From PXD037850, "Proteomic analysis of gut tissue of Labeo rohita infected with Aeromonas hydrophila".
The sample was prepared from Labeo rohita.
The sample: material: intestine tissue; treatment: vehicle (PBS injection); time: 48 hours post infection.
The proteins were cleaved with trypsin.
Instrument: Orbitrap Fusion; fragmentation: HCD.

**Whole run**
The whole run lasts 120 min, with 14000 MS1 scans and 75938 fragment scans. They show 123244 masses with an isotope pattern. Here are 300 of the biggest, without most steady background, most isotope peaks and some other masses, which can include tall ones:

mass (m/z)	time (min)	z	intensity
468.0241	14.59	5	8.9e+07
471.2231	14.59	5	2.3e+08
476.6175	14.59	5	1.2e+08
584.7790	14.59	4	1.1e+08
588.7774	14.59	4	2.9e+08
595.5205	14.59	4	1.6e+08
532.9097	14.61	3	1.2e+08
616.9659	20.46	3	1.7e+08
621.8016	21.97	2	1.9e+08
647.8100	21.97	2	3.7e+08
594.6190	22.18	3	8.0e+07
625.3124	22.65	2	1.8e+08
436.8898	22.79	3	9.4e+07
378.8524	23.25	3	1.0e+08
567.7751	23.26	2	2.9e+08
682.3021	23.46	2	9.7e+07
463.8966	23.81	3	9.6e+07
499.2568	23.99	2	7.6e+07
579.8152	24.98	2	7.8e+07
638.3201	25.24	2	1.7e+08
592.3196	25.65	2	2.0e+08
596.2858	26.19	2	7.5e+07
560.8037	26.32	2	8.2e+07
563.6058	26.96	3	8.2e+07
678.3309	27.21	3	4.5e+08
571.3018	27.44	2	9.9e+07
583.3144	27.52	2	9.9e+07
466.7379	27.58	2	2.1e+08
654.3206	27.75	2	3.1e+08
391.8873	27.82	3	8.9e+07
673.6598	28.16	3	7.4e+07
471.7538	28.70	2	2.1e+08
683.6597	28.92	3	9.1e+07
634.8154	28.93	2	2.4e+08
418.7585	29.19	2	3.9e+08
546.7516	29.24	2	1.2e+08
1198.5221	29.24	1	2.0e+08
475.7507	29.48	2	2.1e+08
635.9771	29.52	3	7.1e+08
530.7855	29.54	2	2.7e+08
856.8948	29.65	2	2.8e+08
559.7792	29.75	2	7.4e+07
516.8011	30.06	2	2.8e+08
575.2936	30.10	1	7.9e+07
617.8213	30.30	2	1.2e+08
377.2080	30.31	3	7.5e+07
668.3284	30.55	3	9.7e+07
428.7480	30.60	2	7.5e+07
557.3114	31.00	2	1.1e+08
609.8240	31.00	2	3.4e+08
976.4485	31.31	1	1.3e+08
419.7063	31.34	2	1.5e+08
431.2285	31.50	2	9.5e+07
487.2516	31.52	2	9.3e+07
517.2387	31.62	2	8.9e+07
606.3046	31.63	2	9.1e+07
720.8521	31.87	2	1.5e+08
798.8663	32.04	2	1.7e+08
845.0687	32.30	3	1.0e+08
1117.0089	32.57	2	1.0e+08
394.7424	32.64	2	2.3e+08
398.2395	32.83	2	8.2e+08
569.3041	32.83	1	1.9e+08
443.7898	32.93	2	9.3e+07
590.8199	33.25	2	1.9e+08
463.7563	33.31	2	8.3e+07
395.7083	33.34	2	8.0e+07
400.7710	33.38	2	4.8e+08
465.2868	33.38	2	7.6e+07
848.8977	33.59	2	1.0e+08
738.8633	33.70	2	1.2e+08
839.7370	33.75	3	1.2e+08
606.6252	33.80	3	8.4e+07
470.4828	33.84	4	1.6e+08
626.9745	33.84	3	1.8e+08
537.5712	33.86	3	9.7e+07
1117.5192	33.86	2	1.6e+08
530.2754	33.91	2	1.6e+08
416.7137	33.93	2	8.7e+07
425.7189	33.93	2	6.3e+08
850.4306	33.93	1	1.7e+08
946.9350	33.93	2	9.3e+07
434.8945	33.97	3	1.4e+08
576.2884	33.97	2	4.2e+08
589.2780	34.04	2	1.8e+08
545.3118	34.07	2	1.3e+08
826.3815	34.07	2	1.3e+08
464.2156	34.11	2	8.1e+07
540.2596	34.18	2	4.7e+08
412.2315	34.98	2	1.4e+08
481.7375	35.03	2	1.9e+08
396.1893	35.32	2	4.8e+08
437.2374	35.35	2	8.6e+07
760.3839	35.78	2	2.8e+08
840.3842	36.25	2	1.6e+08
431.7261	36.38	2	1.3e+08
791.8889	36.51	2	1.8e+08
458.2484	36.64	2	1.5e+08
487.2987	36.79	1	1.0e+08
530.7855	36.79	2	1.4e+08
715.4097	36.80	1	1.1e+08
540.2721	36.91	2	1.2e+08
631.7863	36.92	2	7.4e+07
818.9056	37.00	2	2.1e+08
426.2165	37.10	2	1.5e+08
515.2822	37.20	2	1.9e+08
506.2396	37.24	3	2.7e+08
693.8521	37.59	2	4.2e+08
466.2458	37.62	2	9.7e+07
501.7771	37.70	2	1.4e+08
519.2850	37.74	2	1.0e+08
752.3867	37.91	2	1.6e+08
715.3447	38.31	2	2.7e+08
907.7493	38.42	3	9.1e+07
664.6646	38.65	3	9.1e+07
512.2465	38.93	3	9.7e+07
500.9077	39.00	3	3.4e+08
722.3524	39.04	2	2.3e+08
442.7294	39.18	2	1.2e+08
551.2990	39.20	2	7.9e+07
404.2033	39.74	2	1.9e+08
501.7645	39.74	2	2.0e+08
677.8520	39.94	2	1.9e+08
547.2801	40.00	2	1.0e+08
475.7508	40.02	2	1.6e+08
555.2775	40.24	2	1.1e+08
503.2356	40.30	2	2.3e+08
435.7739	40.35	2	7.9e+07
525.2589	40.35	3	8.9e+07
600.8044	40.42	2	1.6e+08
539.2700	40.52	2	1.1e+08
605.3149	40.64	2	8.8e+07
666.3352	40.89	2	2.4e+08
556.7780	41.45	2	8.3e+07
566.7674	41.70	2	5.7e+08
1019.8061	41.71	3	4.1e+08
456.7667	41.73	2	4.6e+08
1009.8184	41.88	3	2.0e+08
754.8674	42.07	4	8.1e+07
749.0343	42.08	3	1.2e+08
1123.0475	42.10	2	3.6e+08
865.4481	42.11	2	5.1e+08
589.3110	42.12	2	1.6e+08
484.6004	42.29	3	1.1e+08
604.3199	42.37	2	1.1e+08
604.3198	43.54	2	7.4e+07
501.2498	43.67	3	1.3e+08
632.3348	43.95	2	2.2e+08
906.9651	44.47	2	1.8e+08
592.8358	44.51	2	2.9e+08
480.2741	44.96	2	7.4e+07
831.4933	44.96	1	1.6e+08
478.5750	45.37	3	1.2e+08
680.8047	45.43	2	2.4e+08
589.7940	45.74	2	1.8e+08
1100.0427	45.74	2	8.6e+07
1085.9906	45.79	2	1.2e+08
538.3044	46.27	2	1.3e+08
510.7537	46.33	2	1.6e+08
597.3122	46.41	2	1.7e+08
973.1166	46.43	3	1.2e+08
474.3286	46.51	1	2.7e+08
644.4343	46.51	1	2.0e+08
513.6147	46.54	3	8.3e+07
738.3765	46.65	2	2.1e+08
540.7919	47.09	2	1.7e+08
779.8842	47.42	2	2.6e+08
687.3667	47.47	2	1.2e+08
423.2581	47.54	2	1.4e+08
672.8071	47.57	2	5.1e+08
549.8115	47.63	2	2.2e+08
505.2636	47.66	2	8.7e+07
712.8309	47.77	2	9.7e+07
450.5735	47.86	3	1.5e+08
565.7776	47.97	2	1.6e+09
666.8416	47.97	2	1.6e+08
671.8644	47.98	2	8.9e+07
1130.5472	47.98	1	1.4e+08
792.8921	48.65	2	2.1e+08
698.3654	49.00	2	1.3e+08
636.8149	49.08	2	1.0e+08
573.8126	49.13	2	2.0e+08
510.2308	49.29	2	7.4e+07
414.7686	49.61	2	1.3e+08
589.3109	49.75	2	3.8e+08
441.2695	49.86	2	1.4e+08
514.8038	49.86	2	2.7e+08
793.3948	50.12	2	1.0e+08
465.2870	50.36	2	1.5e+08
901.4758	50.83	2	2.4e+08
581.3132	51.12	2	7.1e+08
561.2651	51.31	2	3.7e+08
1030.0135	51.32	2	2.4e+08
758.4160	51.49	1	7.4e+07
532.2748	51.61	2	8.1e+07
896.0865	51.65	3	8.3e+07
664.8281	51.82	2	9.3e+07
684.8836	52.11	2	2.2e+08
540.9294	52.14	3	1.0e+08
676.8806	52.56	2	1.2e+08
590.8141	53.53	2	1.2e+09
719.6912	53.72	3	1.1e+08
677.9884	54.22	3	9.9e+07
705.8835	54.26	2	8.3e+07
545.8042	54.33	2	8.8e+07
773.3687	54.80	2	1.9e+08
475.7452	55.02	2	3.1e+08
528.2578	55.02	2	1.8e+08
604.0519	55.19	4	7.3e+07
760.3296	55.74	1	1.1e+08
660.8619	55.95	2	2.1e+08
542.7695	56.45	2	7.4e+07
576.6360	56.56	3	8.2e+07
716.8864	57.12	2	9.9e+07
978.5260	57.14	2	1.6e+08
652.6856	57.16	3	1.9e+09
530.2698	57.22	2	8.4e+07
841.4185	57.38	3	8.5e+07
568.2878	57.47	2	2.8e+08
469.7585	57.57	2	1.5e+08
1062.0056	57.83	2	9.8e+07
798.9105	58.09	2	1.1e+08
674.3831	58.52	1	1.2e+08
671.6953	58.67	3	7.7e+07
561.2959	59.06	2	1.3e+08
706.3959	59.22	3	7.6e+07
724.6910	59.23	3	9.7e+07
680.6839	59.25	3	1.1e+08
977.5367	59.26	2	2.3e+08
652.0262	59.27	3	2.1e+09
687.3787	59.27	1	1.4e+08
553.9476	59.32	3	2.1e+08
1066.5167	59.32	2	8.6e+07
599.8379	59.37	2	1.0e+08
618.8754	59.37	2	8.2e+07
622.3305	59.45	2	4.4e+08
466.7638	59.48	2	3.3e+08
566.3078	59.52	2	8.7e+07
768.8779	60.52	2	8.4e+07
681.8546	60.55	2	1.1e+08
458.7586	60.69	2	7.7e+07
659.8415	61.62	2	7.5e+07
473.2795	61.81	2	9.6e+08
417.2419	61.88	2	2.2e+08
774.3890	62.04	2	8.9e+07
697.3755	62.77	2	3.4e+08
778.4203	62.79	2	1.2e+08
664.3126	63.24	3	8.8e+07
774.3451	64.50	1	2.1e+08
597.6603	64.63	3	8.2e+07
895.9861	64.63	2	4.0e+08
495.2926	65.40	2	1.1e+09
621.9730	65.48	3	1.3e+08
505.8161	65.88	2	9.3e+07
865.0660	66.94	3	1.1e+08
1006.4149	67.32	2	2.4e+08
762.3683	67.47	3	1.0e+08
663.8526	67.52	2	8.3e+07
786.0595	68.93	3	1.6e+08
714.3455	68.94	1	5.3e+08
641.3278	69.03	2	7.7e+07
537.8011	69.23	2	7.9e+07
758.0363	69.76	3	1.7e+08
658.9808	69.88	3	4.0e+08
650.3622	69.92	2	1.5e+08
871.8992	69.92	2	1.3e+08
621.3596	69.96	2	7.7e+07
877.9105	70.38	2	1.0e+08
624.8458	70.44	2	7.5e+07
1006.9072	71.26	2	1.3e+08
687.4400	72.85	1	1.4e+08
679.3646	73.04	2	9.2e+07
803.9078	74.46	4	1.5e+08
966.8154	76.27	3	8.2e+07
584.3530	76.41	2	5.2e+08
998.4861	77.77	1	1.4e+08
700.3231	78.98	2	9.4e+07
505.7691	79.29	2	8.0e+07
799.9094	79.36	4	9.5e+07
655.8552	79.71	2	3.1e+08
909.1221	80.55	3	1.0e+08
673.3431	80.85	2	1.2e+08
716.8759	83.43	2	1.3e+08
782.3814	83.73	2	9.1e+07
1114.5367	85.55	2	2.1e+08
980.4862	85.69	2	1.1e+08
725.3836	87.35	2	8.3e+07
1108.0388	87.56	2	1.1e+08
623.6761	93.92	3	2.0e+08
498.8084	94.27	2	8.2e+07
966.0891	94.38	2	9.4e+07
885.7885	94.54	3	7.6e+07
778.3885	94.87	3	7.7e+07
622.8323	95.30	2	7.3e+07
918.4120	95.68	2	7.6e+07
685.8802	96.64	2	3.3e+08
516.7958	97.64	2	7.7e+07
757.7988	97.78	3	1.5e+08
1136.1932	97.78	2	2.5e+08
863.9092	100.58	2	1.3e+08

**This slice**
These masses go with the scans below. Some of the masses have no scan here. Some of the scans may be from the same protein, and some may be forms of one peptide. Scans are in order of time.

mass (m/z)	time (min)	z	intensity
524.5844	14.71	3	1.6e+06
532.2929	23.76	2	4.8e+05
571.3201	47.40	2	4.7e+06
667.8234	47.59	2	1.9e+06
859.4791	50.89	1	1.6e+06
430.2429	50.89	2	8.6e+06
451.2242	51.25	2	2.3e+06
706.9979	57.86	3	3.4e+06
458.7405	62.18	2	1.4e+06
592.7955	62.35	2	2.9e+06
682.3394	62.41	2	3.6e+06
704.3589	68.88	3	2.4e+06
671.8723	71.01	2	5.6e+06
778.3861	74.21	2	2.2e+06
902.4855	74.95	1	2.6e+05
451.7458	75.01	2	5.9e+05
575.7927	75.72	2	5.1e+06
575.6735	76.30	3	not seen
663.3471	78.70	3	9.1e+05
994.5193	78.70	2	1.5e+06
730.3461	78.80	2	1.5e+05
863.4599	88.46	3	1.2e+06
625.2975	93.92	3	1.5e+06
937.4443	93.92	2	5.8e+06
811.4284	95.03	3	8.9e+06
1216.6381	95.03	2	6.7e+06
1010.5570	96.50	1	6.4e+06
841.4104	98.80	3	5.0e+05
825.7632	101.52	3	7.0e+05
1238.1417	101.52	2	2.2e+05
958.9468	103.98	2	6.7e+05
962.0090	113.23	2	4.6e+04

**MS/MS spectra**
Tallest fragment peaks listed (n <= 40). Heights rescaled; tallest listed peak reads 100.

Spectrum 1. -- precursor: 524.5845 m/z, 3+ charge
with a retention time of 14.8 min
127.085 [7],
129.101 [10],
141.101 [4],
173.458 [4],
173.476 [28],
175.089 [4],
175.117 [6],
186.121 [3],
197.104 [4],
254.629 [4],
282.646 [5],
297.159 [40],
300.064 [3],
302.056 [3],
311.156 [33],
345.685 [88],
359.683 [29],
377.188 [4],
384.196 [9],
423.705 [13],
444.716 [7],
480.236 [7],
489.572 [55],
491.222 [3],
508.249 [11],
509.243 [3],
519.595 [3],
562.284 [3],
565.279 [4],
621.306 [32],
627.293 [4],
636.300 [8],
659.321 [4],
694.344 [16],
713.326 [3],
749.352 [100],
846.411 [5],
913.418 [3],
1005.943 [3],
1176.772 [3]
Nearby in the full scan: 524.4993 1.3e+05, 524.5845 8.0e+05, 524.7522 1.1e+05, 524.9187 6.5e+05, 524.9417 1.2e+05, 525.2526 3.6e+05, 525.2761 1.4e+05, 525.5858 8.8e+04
Sequence: no confident match

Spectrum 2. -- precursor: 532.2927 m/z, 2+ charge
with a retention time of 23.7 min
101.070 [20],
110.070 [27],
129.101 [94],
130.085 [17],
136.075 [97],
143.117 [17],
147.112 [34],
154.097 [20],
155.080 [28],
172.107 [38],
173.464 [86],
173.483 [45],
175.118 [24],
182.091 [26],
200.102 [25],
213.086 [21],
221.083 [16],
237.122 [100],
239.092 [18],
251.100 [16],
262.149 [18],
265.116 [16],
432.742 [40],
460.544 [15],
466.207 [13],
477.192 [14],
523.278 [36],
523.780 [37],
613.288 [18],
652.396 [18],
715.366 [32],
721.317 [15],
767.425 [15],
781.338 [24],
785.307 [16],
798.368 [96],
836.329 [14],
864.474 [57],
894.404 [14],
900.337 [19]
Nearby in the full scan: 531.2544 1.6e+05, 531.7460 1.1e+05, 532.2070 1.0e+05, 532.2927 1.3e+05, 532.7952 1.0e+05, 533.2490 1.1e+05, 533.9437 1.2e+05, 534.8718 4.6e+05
Sequence: QAPDTYIKK
Estimated probability: 99%
Source protein: Fibrinogen gamma chain-like protein (ROHU_029658, A0A498LEH5)
Annotated peaks:
147.112	y1
652.396	y5
767.425	y6
864.474	y7
432.742	y7(2+)
200.102	b2
129.101	y1-H2O
130.085	y1-NH3
182.091	b2-H2O
101.070	a1
172.107	a2
523.278	p-H2O(2+)
523.780	p-NH3(2+)
477.192	int PDTY
136.075	imm Y

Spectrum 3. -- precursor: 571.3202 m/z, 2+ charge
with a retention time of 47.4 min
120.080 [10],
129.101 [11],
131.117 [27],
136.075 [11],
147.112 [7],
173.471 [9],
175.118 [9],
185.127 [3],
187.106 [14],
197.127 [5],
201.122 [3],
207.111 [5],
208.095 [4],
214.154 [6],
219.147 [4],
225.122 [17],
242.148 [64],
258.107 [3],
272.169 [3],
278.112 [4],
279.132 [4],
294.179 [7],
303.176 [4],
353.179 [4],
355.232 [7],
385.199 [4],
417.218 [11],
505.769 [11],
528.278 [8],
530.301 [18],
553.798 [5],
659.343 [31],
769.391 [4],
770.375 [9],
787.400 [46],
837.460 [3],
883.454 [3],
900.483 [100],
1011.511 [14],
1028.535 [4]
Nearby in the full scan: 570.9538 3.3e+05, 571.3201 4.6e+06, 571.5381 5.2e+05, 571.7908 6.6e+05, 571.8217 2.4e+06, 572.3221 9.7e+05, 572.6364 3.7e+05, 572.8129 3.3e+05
Sequence: LQLQELNQR
Estimated probability: 99%
Source protein: IF rod domain-containing protein (H4Q32_013843, A0ABQ8LSD0)
Annotated peaks:
175.118	y1
303.176	y2
417.218	y3
530.301	y4
659.343	y5
787.400	y6
900.483	y7
1028.535	y8
242.148	b2
355.232	b3
769.391	y6-H2O
770.375	y6-NH3
385.199	y6-H2O(2+)
883.454	y7-NH3
1011.511	y8-NH3
505.769	y8-H2O(2+)
225.122	b2-NH3
214.154	a2
258.107	int QE

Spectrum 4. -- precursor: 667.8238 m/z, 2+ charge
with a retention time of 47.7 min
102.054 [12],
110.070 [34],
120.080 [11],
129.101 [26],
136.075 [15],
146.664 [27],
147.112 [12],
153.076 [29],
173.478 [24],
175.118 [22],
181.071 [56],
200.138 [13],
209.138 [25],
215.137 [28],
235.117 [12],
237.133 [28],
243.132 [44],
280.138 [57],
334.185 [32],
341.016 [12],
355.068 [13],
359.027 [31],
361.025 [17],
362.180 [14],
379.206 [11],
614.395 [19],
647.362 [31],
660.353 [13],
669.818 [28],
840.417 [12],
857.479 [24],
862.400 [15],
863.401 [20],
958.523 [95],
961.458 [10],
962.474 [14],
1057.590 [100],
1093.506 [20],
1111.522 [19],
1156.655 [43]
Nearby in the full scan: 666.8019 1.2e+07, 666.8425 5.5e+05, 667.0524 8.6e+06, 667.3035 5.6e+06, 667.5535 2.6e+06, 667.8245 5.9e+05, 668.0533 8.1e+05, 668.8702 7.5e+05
Sequence: IEMVDWDGNKK
Estimated probability: 90%
Source protein: Fibrinogen gamma chain-like protein (ROHU_029658, A0A498LEH5)
Annotated peaks:
147.112	y1
862.400	y7
961.458	y8
243.132	b2
129.101	y1-H2O
215.137	a2
102.054	imm E

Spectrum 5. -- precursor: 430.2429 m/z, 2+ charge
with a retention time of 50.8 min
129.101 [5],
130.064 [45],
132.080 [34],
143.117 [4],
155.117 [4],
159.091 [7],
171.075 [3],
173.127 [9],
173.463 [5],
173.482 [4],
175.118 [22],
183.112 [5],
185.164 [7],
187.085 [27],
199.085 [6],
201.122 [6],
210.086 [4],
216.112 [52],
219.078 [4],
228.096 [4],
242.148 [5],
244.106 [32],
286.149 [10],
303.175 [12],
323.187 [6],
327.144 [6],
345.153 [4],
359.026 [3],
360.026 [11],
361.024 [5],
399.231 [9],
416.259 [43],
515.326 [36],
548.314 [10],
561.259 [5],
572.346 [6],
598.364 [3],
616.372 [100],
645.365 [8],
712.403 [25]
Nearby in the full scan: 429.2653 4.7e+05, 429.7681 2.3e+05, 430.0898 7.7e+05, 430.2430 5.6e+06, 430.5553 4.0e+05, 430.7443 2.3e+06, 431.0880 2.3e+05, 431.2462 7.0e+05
Sequence: GWTVLQR
Estimated probability: 90%
Alternative assignments: GWTVIQR, 5%
These differ only by I and L, which have the same mass.
Source protein: Fibrinogen gamma chain-like protein (ROHU_029658, A0A498LEH5)
Annotated peaks for the first candidate:
175.118	y1
303.175	y2
416.259	y3
515.326	y4
616.372	y5
244.106	b2
345.153	b3
286.149	y2-NH3
399.231	y3-NH3
598.364	y5-H2O
327.144	b3-H2O
216.112	a2
173.127	int TV-CO
183.112	int TV-H2O
201.122	int TV
242.148	int LQ
159.091	imm W

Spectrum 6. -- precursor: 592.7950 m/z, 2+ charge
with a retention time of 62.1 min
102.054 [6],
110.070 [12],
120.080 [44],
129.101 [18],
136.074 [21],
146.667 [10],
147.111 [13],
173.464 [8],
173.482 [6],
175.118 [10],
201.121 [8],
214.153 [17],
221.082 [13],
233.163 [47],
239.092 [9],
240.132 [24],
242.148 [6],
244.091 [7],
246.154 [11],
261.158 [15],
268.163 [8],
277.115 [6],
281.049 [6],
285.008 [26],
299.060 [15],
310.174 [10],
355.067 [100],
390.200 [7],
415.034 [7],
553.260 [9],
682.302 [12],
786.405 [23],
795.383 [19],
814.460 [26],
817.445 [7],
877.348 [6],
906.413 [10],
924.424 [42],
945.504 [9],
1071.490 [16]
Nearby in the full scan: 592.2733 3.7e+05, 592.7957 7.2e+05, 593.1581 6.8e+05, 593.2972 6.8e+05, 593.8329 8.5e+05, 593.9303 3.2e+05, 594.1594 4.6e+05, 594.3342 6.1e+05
Sequence: LFELENEYK
Estimated probability: 99%
Source protein: IF rod domain-containing protein (H4Q32_013843, A0ABQ8LSD0)
Annotated peaks:
147.111	y1
310.174	y2
553.260	y4
682.302	y5
795.383	y6
924.424	y7
1071.490	y8
261.158	b2
390.200	b3
129.101	y1-H2O
906.413	y7-H2O
233.163	a2
102.054	imm E
120.080	imm F
136.074	imm Y

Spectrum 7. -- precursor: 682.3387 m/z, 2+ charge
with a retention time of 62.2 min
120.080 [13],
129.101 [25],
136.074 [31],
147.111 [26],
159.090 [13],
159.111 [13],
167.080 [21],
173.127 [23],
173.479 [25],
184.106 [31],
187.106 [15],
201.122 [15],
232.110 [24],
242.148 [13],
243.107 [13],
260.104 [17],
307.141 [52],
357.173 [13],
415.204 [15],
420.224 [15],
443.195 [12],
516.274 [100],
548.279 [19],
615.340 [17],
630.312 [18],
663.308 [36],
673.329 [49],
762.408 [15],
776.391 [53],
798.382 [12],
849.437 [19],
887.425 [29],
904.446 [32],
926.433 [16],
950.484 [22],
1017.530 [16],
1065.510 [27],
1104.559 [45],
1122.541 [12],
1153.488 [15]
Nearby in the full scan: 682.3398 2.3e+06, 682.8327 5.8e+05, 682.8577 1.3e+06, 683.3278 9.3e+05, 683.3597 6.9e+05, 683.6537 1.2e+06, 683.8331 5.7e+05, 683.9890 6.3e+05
Sequence: QMSLQLDQIC[Carbamidomethyl]K
Estimated probability: 99%
Source protein: Fibrinogen gamma chain-like protein (ROHU_029658, A0A498LEH5)
Annotated peaks:
147.111	y1
307.141	y2
420.224	y3
548.279	y4
663.308	y5
776.391	y6
904.446	y7
1017.530	y8
1104.559	y9
260.104	b2
129.101	y1-H2O
887.425	y7-NH3
443.195	b4-NH3
798.382	b7-H2O
926.433	b8-H2O
232.110	a2
673.329	p-H2O(2+)
173.127	int SL-CO
201.122	int SL
242.148	int LQ
357.173	int QLD

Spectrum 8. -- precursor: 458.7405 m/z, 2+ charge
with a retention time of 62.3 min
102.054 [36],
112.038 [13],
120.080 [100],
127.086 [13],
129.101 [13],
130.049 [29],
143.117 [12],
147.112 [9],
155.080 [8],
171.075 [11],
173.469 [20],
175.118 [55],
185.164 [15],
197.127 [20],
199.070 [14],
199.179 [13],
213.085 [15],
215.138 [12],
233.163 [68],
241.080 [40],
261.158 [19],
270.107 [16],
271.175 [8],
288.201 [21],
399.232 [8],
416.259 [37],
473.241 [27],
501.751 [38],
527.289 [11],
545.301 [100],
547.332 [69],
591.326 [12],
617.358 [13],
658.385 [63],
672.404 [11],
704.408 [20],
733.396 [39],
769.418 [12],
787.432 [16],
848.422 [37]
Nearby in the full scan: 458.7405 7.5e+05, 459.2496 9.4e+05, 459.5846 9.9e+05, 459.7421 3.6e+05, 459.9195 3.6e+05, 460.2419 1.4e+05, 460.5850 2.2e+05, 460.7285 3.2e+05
Sequence: no peptide assigned

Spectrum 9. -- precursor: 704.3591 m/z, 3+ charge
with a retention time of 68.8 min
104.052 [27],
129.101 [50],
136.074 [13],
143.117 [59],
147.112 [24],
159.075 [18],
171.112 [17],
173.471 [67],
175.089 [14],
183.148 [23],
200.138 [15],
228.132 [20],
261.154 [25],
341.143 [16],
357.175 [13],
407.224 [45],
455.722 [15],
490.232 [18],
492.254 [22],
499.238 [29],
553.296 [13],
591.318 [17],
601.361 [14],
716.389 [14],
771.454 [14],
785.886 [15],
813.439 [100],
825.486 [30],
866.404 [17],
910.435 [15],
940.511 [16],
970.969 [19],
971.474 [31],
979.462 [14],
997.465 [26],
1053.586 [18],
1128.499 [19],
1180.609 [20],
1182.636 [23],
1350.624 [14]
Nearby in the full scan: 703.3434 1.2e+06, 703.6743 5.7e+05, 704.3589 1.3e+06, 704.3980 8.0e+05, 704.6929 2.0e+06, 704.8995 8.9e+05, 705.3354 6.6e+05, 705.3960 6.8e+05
Sequence: AVPLSGHVGFDSMPDQLVNK
Estimated probability: 90%
Source protein: Septin (H4Q32_020872, A0ABQ8M1T9)
Annotated peaks:
147.112	y1
261.154	y2
601.361	y5
716.389	y6
813.439	y7
407.224	y7(2+)
1350.624	y12
970.969	y18(2+)
171.112	b2
129.101	y1-H2O
143.117	a2
341.143	int PDQ
357.175	int DQL
492.254	int PLSGH
553.296	int PDQLV
591.318	int PLSGHV
104.052	imm M
971.474	y18(2+) 13C

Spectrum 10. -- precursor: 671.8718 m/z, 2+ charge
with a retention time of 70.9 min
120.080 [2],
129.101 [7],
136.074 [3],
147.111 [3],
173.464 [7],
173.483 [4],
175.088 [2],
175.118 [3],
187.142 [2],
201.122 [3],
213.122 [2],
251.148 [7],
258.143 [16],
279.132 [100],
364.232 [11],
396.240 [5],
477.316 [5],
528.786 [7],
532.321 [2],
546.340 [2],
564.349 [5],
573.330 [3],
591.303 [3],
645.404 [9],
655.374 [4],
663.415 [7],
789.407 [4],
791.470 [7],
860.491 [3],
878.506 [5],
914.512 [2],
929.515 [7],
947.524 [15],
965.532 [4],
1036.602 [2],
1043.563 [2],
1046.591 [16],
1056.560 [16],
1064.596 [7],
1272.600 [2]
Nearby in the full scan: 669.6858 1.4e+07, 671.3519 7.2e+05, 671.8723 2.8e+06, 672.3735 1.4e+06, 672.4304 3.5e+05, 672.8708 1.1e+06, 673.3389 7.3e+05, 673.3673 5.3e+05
Sequence: IHLLSVQSSVPY
Estimated probability: 99%
Source protein: Fibrinogen gamma chain-like protein (ROHU_029658, A0A498LEH5)
Annotated peaks:
279.132	y2
251.148	b2
364.232	b3
477.316	b4
564.349	b5
663.415	b6
791.470	b7
396.240	b7(2+)
878.506	b8
965.532	b9
1064.596	b10
546.340	b5-H2O
645.404	b6-H2O
860.491	b8-H2O
947.524	b9-H2O
1046.591	b10-H2O
1036.602	a10
201.122	int LS
136.074	imm Y

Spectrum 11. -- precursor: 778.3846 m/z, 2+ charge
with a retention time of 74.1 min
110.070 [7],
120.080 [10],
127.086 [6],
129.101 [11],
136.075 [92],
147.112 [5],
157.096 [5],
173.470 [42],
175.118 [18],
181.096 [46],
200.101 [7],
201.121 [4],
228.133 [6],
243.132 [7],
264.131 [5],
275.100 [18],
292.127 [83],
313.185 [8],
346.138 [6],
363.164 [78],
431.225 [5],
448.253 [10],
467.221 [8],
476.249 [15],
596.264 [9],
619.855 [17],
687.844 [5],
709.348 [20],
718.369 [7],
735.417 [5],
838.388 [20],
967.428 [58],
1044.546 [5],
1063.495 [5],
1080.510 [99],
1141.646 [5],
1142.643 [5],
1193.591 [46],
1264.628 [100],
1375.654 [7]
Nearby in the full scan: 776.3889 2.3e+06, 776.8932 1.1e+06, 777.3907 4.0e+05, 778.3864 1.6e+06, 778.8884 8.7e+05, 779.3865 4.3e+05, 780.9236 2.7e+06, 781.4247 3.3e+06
Sequence: YQAIIEELEYER
Estimated probability: 99%
Source protein: IF rod domain-containing protein (H4Q32_013843, A0ABQ8LSD0)
Annotated peaks:
175.118	y1
467.221	y3
596.264	y4
709.348	y5
838.388	y6
967.428	y7
1080.510	y8
1193.591	y9
1264.628	y10
292.127	b2
363.164	b3
476.249	b4
718.369	b6
1063.495	y8-NH3
1375.654	y11-NH3
687.844	y11-H2O(2+)
275.100	b2-NH3
346.138	b3-NH3
264.131	a2
448.253	a4
200.101	int QA
243.132	int IE
313.185	int QAI
136.075	imm Y

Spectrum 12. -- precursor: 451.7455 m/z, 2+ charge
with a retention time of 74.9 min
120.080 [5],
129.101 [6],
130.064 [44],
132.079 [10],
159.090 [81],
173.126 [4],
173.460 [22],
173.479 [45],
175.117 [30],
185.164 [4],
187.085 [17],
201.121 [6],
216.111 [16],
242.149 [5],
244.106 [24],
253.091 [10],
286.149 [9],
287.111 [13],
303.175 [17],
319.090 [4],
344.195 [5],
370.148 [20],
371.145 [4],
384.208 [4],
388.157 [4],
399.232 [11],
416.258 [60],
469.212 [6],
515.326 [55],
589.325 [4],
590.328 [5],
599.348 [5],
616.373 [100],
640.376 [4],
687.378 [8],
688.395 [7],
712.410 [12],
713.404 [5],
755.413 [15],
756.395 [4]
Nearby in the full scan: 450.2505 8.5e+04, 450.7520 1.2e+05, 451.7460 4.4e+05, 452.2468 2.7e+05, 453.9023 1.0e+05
Against scan 5, the neutral mass is about 43.01 Da heavier. Shared peaks include scan 5's y1, y2, y3, y4 and y5. Moved by the same mass: scan 5's b2 to 287.111, b3 to 388.157.
Sequence: [Carbamyl]-GWTVLQR
Estimated probability: 85%
Source protein: Fibrinogen gamma chain-like protein (ROHU_029658, A0A498LEH5)
Annotated peaks:
175.117	y1
303.175	y2
416.258	y3
515.326	y4
616.373	y5
287.111	b2
388.157	b3
286.149	y2-NH3
399.232	y3-NH3
599.348	y5-NH3
370.148	b3-H2O
469.212	b4-H2O
173.126	int TV-CO
201.121	int TV
242.149	int LQ
159.090	imm W

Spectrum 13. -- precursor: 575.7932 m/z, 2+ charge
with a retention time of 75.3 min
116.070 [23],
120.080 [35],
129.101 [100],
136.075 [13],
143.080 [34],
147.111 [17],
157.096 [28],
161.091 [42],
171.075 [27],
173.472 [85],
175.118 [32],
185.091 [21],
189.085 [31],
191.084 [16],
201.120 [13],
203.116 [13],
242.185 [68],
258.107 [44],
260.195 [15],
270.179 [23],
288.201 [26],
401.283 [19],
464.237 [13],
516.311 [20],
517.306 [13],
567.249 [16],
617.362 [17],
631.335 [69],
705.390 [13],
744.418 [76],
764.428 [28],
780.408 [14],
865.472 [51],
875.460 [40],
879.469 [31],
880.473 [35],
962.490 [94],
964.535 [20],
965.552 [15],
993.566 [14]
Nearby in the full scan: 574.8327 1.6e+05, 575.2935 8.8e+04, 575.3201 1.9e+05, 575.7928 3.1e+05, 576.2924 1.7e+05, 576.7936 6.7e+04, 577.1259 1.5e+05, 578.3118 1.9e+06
Sequence: STSMLDDILR
Estimated probability: 99%
Source protein: Fibrinogen gamma chain-like protein (ROHU_029658, A0A498LEH5)
Annotated peaks:
175.118	y1
288.201	y2
401.283	y3
516.311	y4
631.335	y5
744.418	y6
875.460	y7
962.490	y8
189.085	b2
171.075	b2-H2O
258.107	b3-H2O
161.091	a2

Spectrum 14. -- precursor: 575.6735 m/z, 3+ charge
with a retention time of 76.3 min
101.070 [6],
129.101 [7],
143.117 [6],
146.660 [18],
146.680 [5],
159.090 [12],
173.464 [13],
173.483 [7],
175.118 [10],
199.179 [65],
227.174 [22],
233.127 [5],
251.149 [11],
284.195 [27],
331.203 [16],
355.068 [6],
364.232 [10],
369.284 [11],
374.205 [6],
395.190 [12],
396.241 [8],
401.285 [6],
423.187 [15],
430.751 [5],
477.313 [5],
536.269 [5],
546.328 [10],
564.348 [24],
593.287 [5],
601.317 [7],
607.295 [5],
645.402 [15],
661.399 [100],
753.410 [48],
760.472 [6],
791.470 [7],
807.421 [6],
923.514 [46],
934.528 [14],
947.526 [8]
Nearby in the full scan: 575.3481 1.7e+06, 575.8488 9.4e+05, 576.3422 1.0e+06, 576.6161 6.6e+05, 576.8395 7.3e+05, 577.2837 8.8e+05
Relative to scan 10, the neutral mass is about 382.27 Da heavier. Recurring here: scan 10's b2, b3, b4, b5, b7 and b7(2+). Shifted by that mass: that scan's y2 to 661.399 (y5 here).
Sequence: IHLLSVQSSVPYILR
Estimated probability: 99%
Source protein: Fibrinogen gamma chain-like protein (ROHU_029658, A0A498LEH5)
Annotated peaks:
175.118	y1
401.285	y3
661.399	y5
331.203	y5(2+)
760.472	y6
934.528	y8
251.149	b2
364.232	b3
477.313	b4
564.348	b5
791.470	b7
396.241	b7(2+)
645.402	b6-H2O
430.751	b8-H2O(2+)
947.526	b9-H2O
374.205	int PYI
101.070	imm Q

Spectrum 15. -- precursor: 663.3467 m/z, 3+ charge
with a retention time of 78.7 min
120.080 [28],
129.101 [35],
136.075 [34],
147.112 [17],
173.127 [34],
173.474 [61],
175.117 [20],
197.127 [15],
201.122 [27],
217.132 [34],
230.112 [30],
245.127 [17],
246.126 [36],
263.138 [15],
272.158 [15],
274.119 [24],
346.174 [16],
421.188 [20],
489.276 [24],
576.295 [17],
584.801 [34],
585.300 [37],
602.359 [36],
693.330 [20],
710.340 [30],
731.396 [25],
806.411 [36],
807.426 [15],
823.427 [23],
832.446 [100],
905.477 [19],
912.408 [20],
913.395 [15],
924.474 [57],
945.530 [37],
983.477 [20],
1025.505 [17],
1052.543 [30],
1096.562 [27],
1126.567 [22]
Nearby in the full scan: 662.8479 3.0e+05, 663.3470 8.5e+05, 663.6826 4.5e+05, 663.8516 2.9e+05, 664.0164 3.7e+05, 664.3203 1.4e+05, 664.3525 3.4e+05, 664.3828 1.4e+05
Sequence: QLEQENTSLITEINSIR
Estimated probability: 90%
Source protein: IF rod domain-containing protein (H4Q32_013843, A0ABQ8LSD0)
Annotated peaks:
175.117	y1
489.276	y4
602.359	y5
731.396	y6
832.446	y7
945.530	y8
912.408	b8-H2O
913.395	b8-NH3

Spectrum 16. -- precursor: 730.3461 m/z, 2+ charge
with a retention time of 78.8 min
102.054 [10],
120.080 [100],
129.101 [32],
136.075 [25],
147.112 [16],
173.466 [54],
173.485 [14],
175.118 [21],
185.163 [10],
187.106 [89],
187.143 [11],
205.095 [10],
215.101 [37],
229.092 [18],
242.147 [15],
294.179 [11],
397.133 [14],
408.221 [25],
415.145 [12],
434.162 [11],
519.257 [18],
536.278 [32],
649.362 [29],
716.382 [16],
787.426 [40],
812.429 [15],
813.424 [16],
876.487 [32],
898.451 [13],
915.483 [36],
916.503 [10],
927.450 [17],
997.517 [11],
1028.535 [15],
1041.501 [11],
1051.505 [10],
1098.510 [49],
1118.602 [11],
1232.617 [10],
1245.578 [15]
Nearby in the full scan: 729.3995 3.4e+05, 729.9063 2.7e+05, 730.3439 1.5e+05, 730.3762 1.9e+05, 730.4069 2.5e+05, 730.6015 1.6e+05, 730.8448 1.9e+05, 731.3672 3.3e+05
Sequence: DVFGNDYIQNFK
Estimated probability: 99%
Source protein: Ribokinase isoform X1 (ROHU_008410, A0A498MFU8)
Annotated peaks:
147.112	y1
294.179	y2
408.221	y3
536.278	y4
649.362	y5
812.429	y6
927.450	y7
1041.501	y8
1098.510	y9
1245.578	y10
215.101	b2
129.101	y1-H2O
519.257	y4-NH3
187.106	a2
205.095	int FG
242.147	int IQ
434.162	int FGND
120.080	imm F
136.075	imm Y

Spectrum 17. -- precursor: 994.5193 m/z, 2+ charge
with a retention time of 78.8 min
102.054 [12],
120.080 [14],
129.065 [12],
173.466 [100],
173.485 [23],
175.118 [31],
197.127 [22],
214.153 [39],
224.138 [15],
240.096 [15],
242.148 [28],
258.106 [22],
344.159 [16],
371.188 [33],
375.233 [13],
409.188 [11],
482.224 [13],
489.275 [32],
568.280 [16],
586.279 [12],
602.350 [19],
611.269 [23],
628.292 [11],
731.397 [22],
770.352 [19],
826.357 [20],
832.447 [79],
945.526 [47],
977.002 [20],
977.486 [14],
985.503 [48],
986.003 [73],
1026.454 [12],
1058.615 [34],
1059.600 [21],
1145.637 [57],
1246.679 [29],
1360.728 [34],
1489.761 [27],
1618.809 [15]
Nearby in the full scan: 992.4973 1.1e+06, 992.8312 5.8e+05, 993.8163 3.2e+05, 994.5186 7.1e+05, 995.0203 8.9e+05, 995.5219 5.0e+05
The same neutral mass as scan 15, at another charge and at about the same time. The peaks in common include that scan's y1, y4, y5, y6, y7 and y8.
Sequence: QLEQENTSLITEINSIR
Estimated probability: 99%
Source protein: IF rod domain-containing protein (H4Q32_013843, A0ABQ8LSD0)
Annotated peaks:
175.118	y1
375.233	y3
489.275	y4
602.350	y5
731.397	y6
832.447	y7
945.526	y8
1058.615	y9
1145.637	y10
1246.679	y11
1360.728	y12
1489.761	y13
242.148	b2
371.188	b3
628.292	b5
224.138	b2-H2O
482.224	b4-NH3
611.269	b5-NH3
826.357	b7-NH3
1026.454	b9-NH3
214.153	a2
985.503	p-H2O(2+)
986.003	p-NH3(2+)
240.096	int EQ-H2O
258.106	int EQ
102.054	imm E

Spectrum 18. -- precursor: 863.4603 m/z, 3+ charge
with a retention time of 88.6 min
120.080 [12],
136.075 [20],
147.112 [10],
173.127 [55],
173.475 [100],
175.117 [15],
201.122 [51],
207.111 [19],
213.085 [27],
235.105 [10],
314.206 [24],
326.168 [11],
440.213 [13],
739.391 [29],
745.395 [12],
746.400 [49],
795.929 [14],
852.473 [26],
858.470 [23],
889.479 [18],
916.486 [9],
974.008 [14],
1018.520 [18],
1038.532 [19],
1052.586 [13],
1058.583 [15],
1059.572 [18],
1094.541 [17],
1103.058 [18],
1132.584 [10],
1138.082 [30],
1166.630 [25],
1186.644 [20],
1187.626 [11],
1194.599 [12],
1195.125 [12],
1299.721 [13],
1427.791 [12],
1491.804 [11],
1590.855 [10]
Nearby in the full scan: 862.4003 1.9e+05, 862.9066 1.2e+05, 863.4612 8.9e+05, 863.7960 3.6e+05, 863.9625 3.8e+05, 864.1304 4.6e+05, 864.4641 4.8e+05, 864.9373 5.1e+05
Sequence: SILAQEDQLYQLQSILQANEKR
Estimated probability: 99%
Source protein: Fibrinogen gamma chain-like protein (ROHU_029658, A0A498LEH5)
Annotated peaks:
175.117	y1
745.395	y6
858.470	y7
1058.583	y9
1186.644	y10
1299.721	y11
1427.791	y12
1590.855	y13
795.929	y13(2+)
852.473	y14(2+)
916.486	y15(2+)
974.008	y16(2+)
1038.532	y17(2+)
1138.082	y19(2+)
1194.599	y20(2+)
201.122	b2
314.206	b3
173.127	a2
136.075	imm Y

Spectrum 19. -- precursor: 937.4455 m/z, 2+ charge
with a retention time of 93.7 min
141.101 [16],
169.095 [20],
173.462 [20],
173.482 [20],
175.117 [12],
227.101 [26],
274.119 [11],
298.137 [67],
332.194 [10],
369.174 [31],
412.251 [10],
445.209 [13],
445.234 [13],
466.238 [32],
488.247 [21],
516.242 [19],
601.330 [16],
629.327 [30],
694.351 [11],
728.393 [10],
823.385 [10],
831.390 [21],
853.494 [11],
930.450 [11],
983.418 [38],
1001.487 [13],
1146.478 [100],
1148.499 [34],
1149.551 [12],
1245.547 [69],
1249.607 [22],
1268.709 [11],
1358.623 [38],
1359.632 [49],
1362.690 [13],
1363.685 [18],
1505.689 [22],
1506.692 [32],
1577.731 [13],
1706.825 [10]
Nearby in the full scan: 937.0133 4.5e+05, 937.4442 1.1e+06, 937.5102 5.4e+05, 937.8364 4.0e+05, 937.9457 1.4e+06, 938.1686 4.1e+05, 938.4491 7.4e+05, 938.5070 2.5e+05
Sequence: APEAFLVYC[Carbamidomethyl]EIDSFGR
Estimated probability: 99%
Source protein: Fibrinogen gamma chain-like protein (ROHU_029658, A0A498LEH5)
Annotated peaks:
175.117	y1
466.238	y4
694.351	y6
823.385	y7
983.418	y8
1146.478	y9
1245.547	y10
1358.623	y11
1505.689	y12
169.095	b2
298.137	b3
369.174	b4
516.242	b5
629.327	b6
728.393	b7
141.101	a2
488.247	a5
601.330	a6
227.101	int PE
332.194	int AFL
1359.632	y11 13C
1506.692	y12 13C
Likely interfering peptide: VALAGVLTFAVGAGQVEDR, charge 2, m/z 937.01; its peaks: b5 412.251, y8 831.390, y9 930.450, y10 1001.487, y12 1249.607, y13 1362.690

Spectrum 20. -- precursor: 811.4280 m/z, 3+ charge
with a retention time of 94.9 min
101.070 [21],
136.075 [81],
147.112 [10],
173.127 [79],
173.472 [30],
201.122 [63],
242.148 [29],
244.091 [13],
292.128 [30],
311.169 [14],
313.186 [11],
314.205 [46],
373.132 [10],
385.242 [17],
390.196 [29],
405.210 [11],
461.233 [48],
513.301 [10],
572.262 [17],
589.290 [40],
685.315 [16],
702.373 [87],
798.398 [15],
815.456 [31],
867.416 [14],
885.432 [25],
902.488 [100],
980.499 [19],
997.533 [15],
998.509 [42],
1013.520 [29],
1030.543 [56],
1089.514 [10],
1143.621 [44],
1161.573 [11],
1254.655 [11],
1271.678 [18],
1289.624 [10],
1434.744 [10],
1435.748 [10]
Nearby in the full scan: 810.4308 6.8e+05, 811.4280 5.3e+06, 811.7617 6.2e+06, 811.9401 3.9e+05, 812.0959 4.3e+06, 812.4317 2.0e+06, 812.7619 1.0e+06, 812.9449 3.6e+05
Relative to scan 18, the neutral mass is about 156.10 Da lighter. Recurring here: scan 18's b2 and b3. Shifted by that mass: scan 18's y6 to 589.290 (y5 here), y7 to 702.373 (y6 here), y9 to 902.488 (y8 here), y10 to 1030.543 (y9 here), y11 to 1143.621 (y10 here).
Sequence: SILAQEDQLYQLQSILQANEK
Estimated probability: 99%
Source protein: Fibrinogen gamma chain-like protein (ROHU_029658, A0A498LEH5)
Annotated peaks:
147.112	y1
390.196	y3
461.233	y4
589.290	y5
702.373	y6
815.456	y7
902.488	y8
1030.543	y9
1143.621	y10
1271.678	y11
1434.744	y12
201.122	b2
314.205	b3
385.242	b4
513.301	b5
885.432	b8
998.509	b9
1161.573	b10
1289.624	b11
572.262	y5-NH3
1013.520	y9-NH3
1254.655	y11-NH3
867.416	b8-H2O
980.499	b9-H2O
173.127	a2
242.148	int QL
244.091	int DQ
292.128	int YQ
313.186	int LAQ
373.132	int QED
405.210	int QLY
101.070	imm Q
136.075	imm Y
1435.748	y12 13C

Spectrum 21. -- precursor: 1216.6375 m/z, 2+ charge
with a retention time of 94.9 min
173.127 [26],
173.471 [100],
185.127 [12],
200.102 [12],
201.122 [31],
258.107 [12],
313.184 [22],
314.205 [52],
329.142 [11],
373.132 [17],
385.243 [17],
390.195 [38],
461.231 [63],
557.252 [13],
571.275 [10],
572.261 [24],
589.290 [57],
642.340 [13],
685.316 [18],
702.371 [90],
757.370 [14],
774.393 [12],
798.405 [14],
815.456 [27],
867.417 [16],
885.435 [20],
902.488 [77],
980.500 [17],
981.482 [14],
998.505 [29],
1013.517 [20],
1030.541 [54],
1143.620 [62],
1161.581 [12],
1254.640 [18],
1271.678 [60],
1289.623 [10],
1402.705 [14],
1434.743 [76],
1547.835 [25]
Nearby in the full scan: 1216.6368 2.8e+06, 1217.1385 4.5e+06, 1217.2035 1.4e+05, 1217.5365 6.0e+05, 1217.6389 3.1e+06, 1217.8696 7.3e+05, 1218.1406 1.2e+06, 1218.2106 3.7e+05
The same neutral mass as scan 20, at another charge and at about the same time. Recurring here: scan 20's y5, y6, y7, y8, y9, y10, y11 and y12.
Sequence: SILAQEDQLYQLQSILQANEK
Estimated probability: 99%
Source protein: Fibrinogen gamma chain-like protein (ROHU_029658, A0A498LEH5)
Annotated peaks:
390.195	y3
461.231	y4
589.290	y5
702.371	y6
815.456	y7
902.488	y8
1030.541	y9
1143.620	y10
1271.678	y11
1434.743	y12
1547.835	y13
201.122	b2
314.205	b3
385.243	b4
642.340	b6
757.370	b7
885.435	b8
998.505	b9
1161.581	b10
1289.623	b11
1402.705	b12
571.275	y5-H2O
572.261	y5-NH3
1013.517	y9-NH3
1254.640	y11-NH3
867.417	b8-H2O
980.500	b9-H2O
981.482	b9-NH3
173.127	a2
185.127	int LA
200.102	int AQ
258.107	int QE
313.184	int LAQ
329.142	int AQE
373.132	int QED

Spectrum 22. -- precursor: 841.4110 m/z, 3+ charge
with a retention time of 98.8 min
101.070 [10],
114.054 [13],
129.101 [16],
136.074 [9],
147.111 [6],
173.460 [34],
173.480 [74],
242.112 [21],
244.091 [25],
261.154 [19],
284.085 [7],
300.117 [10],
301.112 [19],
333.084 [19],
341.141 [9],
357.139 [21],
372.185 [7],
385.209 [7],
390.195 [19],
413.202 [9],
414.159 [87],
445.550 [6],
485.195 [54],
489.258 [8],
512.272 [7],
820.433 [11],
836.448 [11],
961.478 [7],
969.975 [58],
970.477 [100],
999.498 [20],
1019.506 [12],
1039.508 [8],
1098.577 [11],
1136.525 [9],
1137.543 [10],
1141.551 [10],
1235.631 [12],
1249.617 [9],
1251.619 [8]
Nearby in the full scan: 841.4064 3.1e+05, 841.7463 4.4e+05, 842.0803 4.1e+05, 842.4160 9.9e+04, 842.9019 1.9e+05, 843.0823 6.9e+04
Sequence: [Acetyl]-AQDGAVPSDLYQHVYSFLVENK
Estimated probability: 99%
Source protein: Nucleolar and coiled-body phosphoprotein 1 (H4Q32_008877, A0ABQ8M3R0)
Annotated peaks:
147.111	y1
261.154	y2
390.195	y3
489.258	y4
836.448	y7
999.498	y8
1098.577	y9
1235.631	y10
969.975	y16(2+)
1019.506	y17(2+)
114.054	b1
242.112	b2
357.139	b3
414.159	b4
485.195	b5
129.101	y1-H2O
372.185	y3-H2O
244.091	int QD
300.117	int PSD
301.112	int QDG
413.202	int PSDL
101.070	imm Q
136.074	imm Y
970.477	y16(2+) 13C

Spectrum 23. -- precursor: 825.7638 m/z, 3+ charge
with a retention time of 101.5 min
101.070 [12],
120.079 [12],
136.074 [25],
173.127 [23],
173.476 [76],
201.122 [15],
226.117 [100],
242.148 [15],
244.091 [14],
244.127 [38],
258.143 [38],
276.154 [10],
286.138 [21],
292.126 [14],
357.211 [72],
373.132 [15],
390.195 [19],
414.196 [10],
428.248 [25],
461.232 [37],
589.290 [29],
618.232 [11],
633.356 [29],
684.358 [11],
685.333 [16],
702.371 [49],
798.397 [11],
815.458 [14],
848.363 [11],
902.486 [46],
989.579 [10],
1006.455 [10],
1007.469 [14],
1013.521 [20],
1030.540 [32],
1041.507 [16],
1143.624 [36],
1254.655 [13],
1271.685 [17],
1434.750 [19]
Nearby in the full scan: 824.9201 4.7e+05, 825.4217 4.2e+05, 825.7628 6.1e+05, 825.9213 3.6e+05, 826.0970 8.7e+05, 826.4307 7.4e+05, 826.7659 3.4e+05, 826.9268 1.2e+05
Relative to scan 20, this peptide measures about 43.01 Da heavier. Shared peaks include that scan's y5, y6, y7, y8, y9, y10, y11 and y12. Shifted by that mass: scan 20's b2 to 244.127, b3 to 357.211, b4 to 428.248, b9 to 1041.507.
Sequence: [Carbamyl]-SILAQEDQLYQLQSILQANEK
Estimated probability: 90%
Source protein: Fibrinogen gamma chain-like protein (ROHU_029658, A0A498LEH5)
Annotated peaks:
276.154	y2
390.195	y3
461.232	y4
589.290	y5
702.371	y6
815.458	y7
902.486	y8
1030.540	y9
1143.624	y10
1271.685	y11
1434.750	y12
244.127	b2
357.211	b3
428.248	b4
1041.507	b9
258.143	y2-H2O
684.358	y6-H2O
1013.521	y9-NH3
1254.655	y11-NH3
226.117	b2-H2O
173.127	int SI-CO
201.122	int SI
242.148	int QL
244.091	int DQ
292.126	int YQ
373.132	int QED
101.070	imm Q
136.074	imm Y

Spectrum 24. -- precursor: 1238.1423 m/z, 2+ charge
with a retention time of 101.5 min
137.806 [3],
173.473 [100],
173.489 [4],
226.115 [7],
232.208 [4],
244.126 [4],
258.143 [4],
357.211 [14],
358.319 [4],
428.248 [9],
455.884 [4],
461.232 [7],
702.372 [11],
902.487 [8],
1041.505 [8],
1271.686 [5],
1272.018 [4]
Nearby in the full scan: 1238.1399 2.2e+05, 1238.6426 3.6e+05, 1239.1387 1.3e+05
Sequence: [Carbamyl]-SILAQEDQLYQLQSILQANEK
Estimated probability: 40%
Source protein: Fibrinogen gamma chain-like protein (ROHU_029658, A0A498LEH5), if the peptide is right
Annotated peaks:
461.232	y4
702.372	y6
902.487	y8
1271.686	y11
244.126	b2
357.211	b3
428.248	b4
1041.505	b9
258.143	y2-H2O
226.115	b2-H2O

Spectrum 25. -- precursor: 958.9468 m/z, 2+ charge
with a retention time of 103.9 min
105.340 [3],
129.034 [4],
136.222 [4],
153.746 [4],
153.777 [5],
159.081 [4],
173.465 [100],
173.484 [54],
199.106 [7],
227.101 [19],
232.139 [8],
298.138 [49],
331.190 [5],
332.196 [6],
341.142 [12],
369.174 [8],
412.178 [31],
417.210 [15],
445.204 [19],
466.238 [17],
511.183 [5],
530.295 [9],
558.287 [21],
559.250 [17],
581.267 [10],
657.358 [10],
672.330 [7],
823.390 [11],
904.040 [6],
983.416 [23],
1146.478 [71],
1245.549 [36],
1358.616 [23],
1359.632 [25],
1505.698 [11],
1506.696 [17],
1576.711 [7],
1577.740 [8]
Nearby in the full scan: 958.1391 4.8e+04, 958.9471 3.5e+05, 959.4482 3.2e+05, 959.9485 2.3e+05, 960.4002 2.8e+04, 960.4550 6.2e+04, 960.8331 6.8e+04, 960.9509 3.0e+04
Against scan 19, this peptide measures about 43.00 Da heavier. Shared peaks include scan 19's y4, y7, y8, y9, y10, y11 and y12. Moved by the same mass: scan 19's b3 to 341.142, b4 to 412.178, b5 to 559.250, b6 to 672.330.
Sequence: [Carbamyl]-APEAFLVYC[Carbamidomethyl]EIDSFGR
Estimated probability: 85%
Source protein: Fibrinogen gamma chain-like protein (ROHU_029658, A0A498LEH5)
Annotated peaks:
232.139	y2
466.238	y4
581.267	y5
823.390	y7
983.416	y8
1146.478	y9
1245.549	y10
1358.616	y11
1505.698	y12
341.142	b3
412.178	b4
559.250	b5
672.330	b6
298.138	int PEA
332.196	int AFL
445.204	int PEAF
558.287	int PEAFL
657.358	int PEAFLV
1506.696	y12 13C

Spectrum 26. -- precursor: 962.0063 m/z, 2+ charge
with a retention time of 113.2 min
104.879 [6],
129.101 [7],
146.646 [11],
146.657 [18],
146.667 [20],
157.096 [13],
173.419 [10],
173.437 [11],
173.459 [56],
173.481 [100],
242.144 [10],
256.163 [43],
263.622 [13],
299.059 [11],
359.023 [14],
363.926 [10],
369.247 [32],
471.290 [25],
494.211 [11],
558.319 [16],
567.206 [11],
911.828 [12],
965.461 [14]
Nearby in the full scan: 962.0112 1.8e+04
Sequence: [Carbamyl]-IVLFDTLLEDYSPLNK
Estimated probability: 40%
Source protein: CAAX prenyl protease (ROHU_018144, A0A498NCP1), if the peptide is right
Annotated peaks:
471.290	y4
558.319	y5
965.461	y8
157.096	b1
256.163	b2
369.247	b3
129.101	a1

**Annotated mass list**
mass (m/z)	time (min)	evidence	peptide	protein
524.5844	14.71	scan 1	unknown	-
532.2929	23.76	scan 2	QAPDTYIKK	Fibrinogen gamma chain-like protein (A0A498LEH5)
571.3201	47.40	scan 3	LQLQELNQR	IF rod domain-containing protein (A0ABQ8LSD0)
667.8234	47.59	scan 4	IEMVDWDGNKK	Fibrinogen gamma chain-like protein (A0A498LEH5)
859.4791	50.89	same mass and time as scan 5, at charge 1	GWTVLQR	Fibrinogen gamma chain-like protein (A0A498LEH5)
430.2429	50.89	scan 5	GWTVLQR	Fibrinogen gamma chain-like protein (A0A498LEH5)
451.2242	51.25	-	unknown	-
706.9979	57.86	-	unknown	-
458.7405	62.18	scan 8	unknown	-
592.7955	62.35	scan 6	LFELENEYK	IF rod domain-containing protein (A0ABQ8LSD0)
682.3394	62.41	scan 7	QMSLQLDQIC[Carbamidomethyl]K	Fibrinogen gamma chain-like protein (A0A498LEH5)
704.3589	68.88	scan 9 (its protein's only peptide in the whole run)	AVPLSGHVGFDSMPDQLVNK	Septin (A0ABQ8M1T9) (rests on one peptide)
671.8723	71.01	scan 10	IHLLSVQSSVPY	Fibrinogen gamma chain-like protein (A0A498LEH5)
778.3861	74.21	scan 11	YQAIIEELEYER	IF rod domain-containing protein (A0ABQ8LSD0)
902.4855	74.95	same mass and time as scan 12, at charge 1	[Carbamyl]-GWTVLQR	Fibrinogen gamma chain-like protein (A0A498LEH5)
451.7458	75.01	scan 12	[Carbamyl]-GWTVLQR	Fibrinogen gamma chain-like protein (A0A498LEH5)
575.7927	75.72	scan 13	STSMLDDILR	Fibrinogen gamma chain-like protein (A0A498LEH5)
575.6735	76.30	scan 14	IHLLSVQSSVPYILR	Fibrinogen gamma chain-like protein (A0A498LEH5)
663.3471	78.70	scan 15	QLEQENTSLITEINSIR	IF rod domain-containing protein (A0ABQ8LSD0)
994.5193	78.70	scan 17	QLEQENTSLITEINSIR	IF rod domain-containing protein (A0ABQ8LSD0)
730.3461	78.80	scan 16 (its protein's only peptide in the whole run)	DVFGNDYIQNFK	Ribokinase isoform X1 (A0A498MFU8) (rests on one peptide)
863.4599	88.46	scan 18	SILAQEDQLYQLQSILQANEKR	Fibrinogen gamma chain-like protein (A0A498LEH5)
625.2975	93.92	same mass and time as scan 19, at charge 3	APEAFLVYC[Carbamidomethyl]EIDSFGR	Fibrinogen gamma chain-like protein (A0A498LEH5)
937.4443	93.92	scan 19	APEAFLVYC[Carbamidomethyl]EIDSFGR	Fibrinogen gamma chain-like protein (A0A498LEH5)
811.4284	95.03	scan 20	SILAQEDQLYQLQSILQANEK	Fibrinogen gamma chain-like protein (A0A498LEH5)
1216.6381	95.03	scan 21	SILAQEDQLYQLQSILQANEK	Fibrinogen gamma chain-like protein (A0A498LEH5)
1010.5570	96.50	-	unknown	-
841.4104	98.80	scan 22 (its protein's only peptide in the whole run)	[Acetyl]-AQDGAVPSDLYQHVYSFLVENK	Nucleolar and coiled-body phosphoprotein 1 (A0ABQ8M3R0) (rests on one peptide)
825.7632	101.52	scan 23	[Carbamyl]-SILAQEDQLYQLQSILQANEK	Fibrinogen gamma chain-like protein (A0A498LEH5)
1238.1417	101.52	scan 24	[Carbamyl]-SILAQEDQLYQLQSILQANEK (only a guess)	Fibrinogen gamma chain-like protein (A0A498LEH5), if the peptide is right
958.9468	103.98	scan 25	[Carbamyl]-APEAFLVYC[Carbamidomethyl]EIDSFGR	Fibrinogen gamma chain-like protein (A0A498LEH5)
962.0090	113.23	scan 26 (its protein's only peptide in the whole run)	[Carbamyl]-IVLFDTLLEDYSPLNK (only a guess)	CAAX prenyl protease (A0A498NCP1), if the peptide is right (rests on one peptide)

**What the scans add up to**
- Scans 2, 4, 5, 7, 10, 12, 13, 14, 18, 19, 20, 21, 23 and 25: 10 peptides of Fibrinogen gamma chain-like protein (ROHU_029658, A0A498LEH5). These scans cover residues 88-106, 110-131, 137-147, 185-207 and 244-269 of its 421 residues. Scan 24 may belong here too.
- Scans 3, 6, 11, 15 and 17: 4 peptides of IF rod domain-containing protein (H4Q32_013843, A0ABQ8LSD0). These scans cover residues 13-21, 31-47, 132-140 and 265-276 of its 308 residues.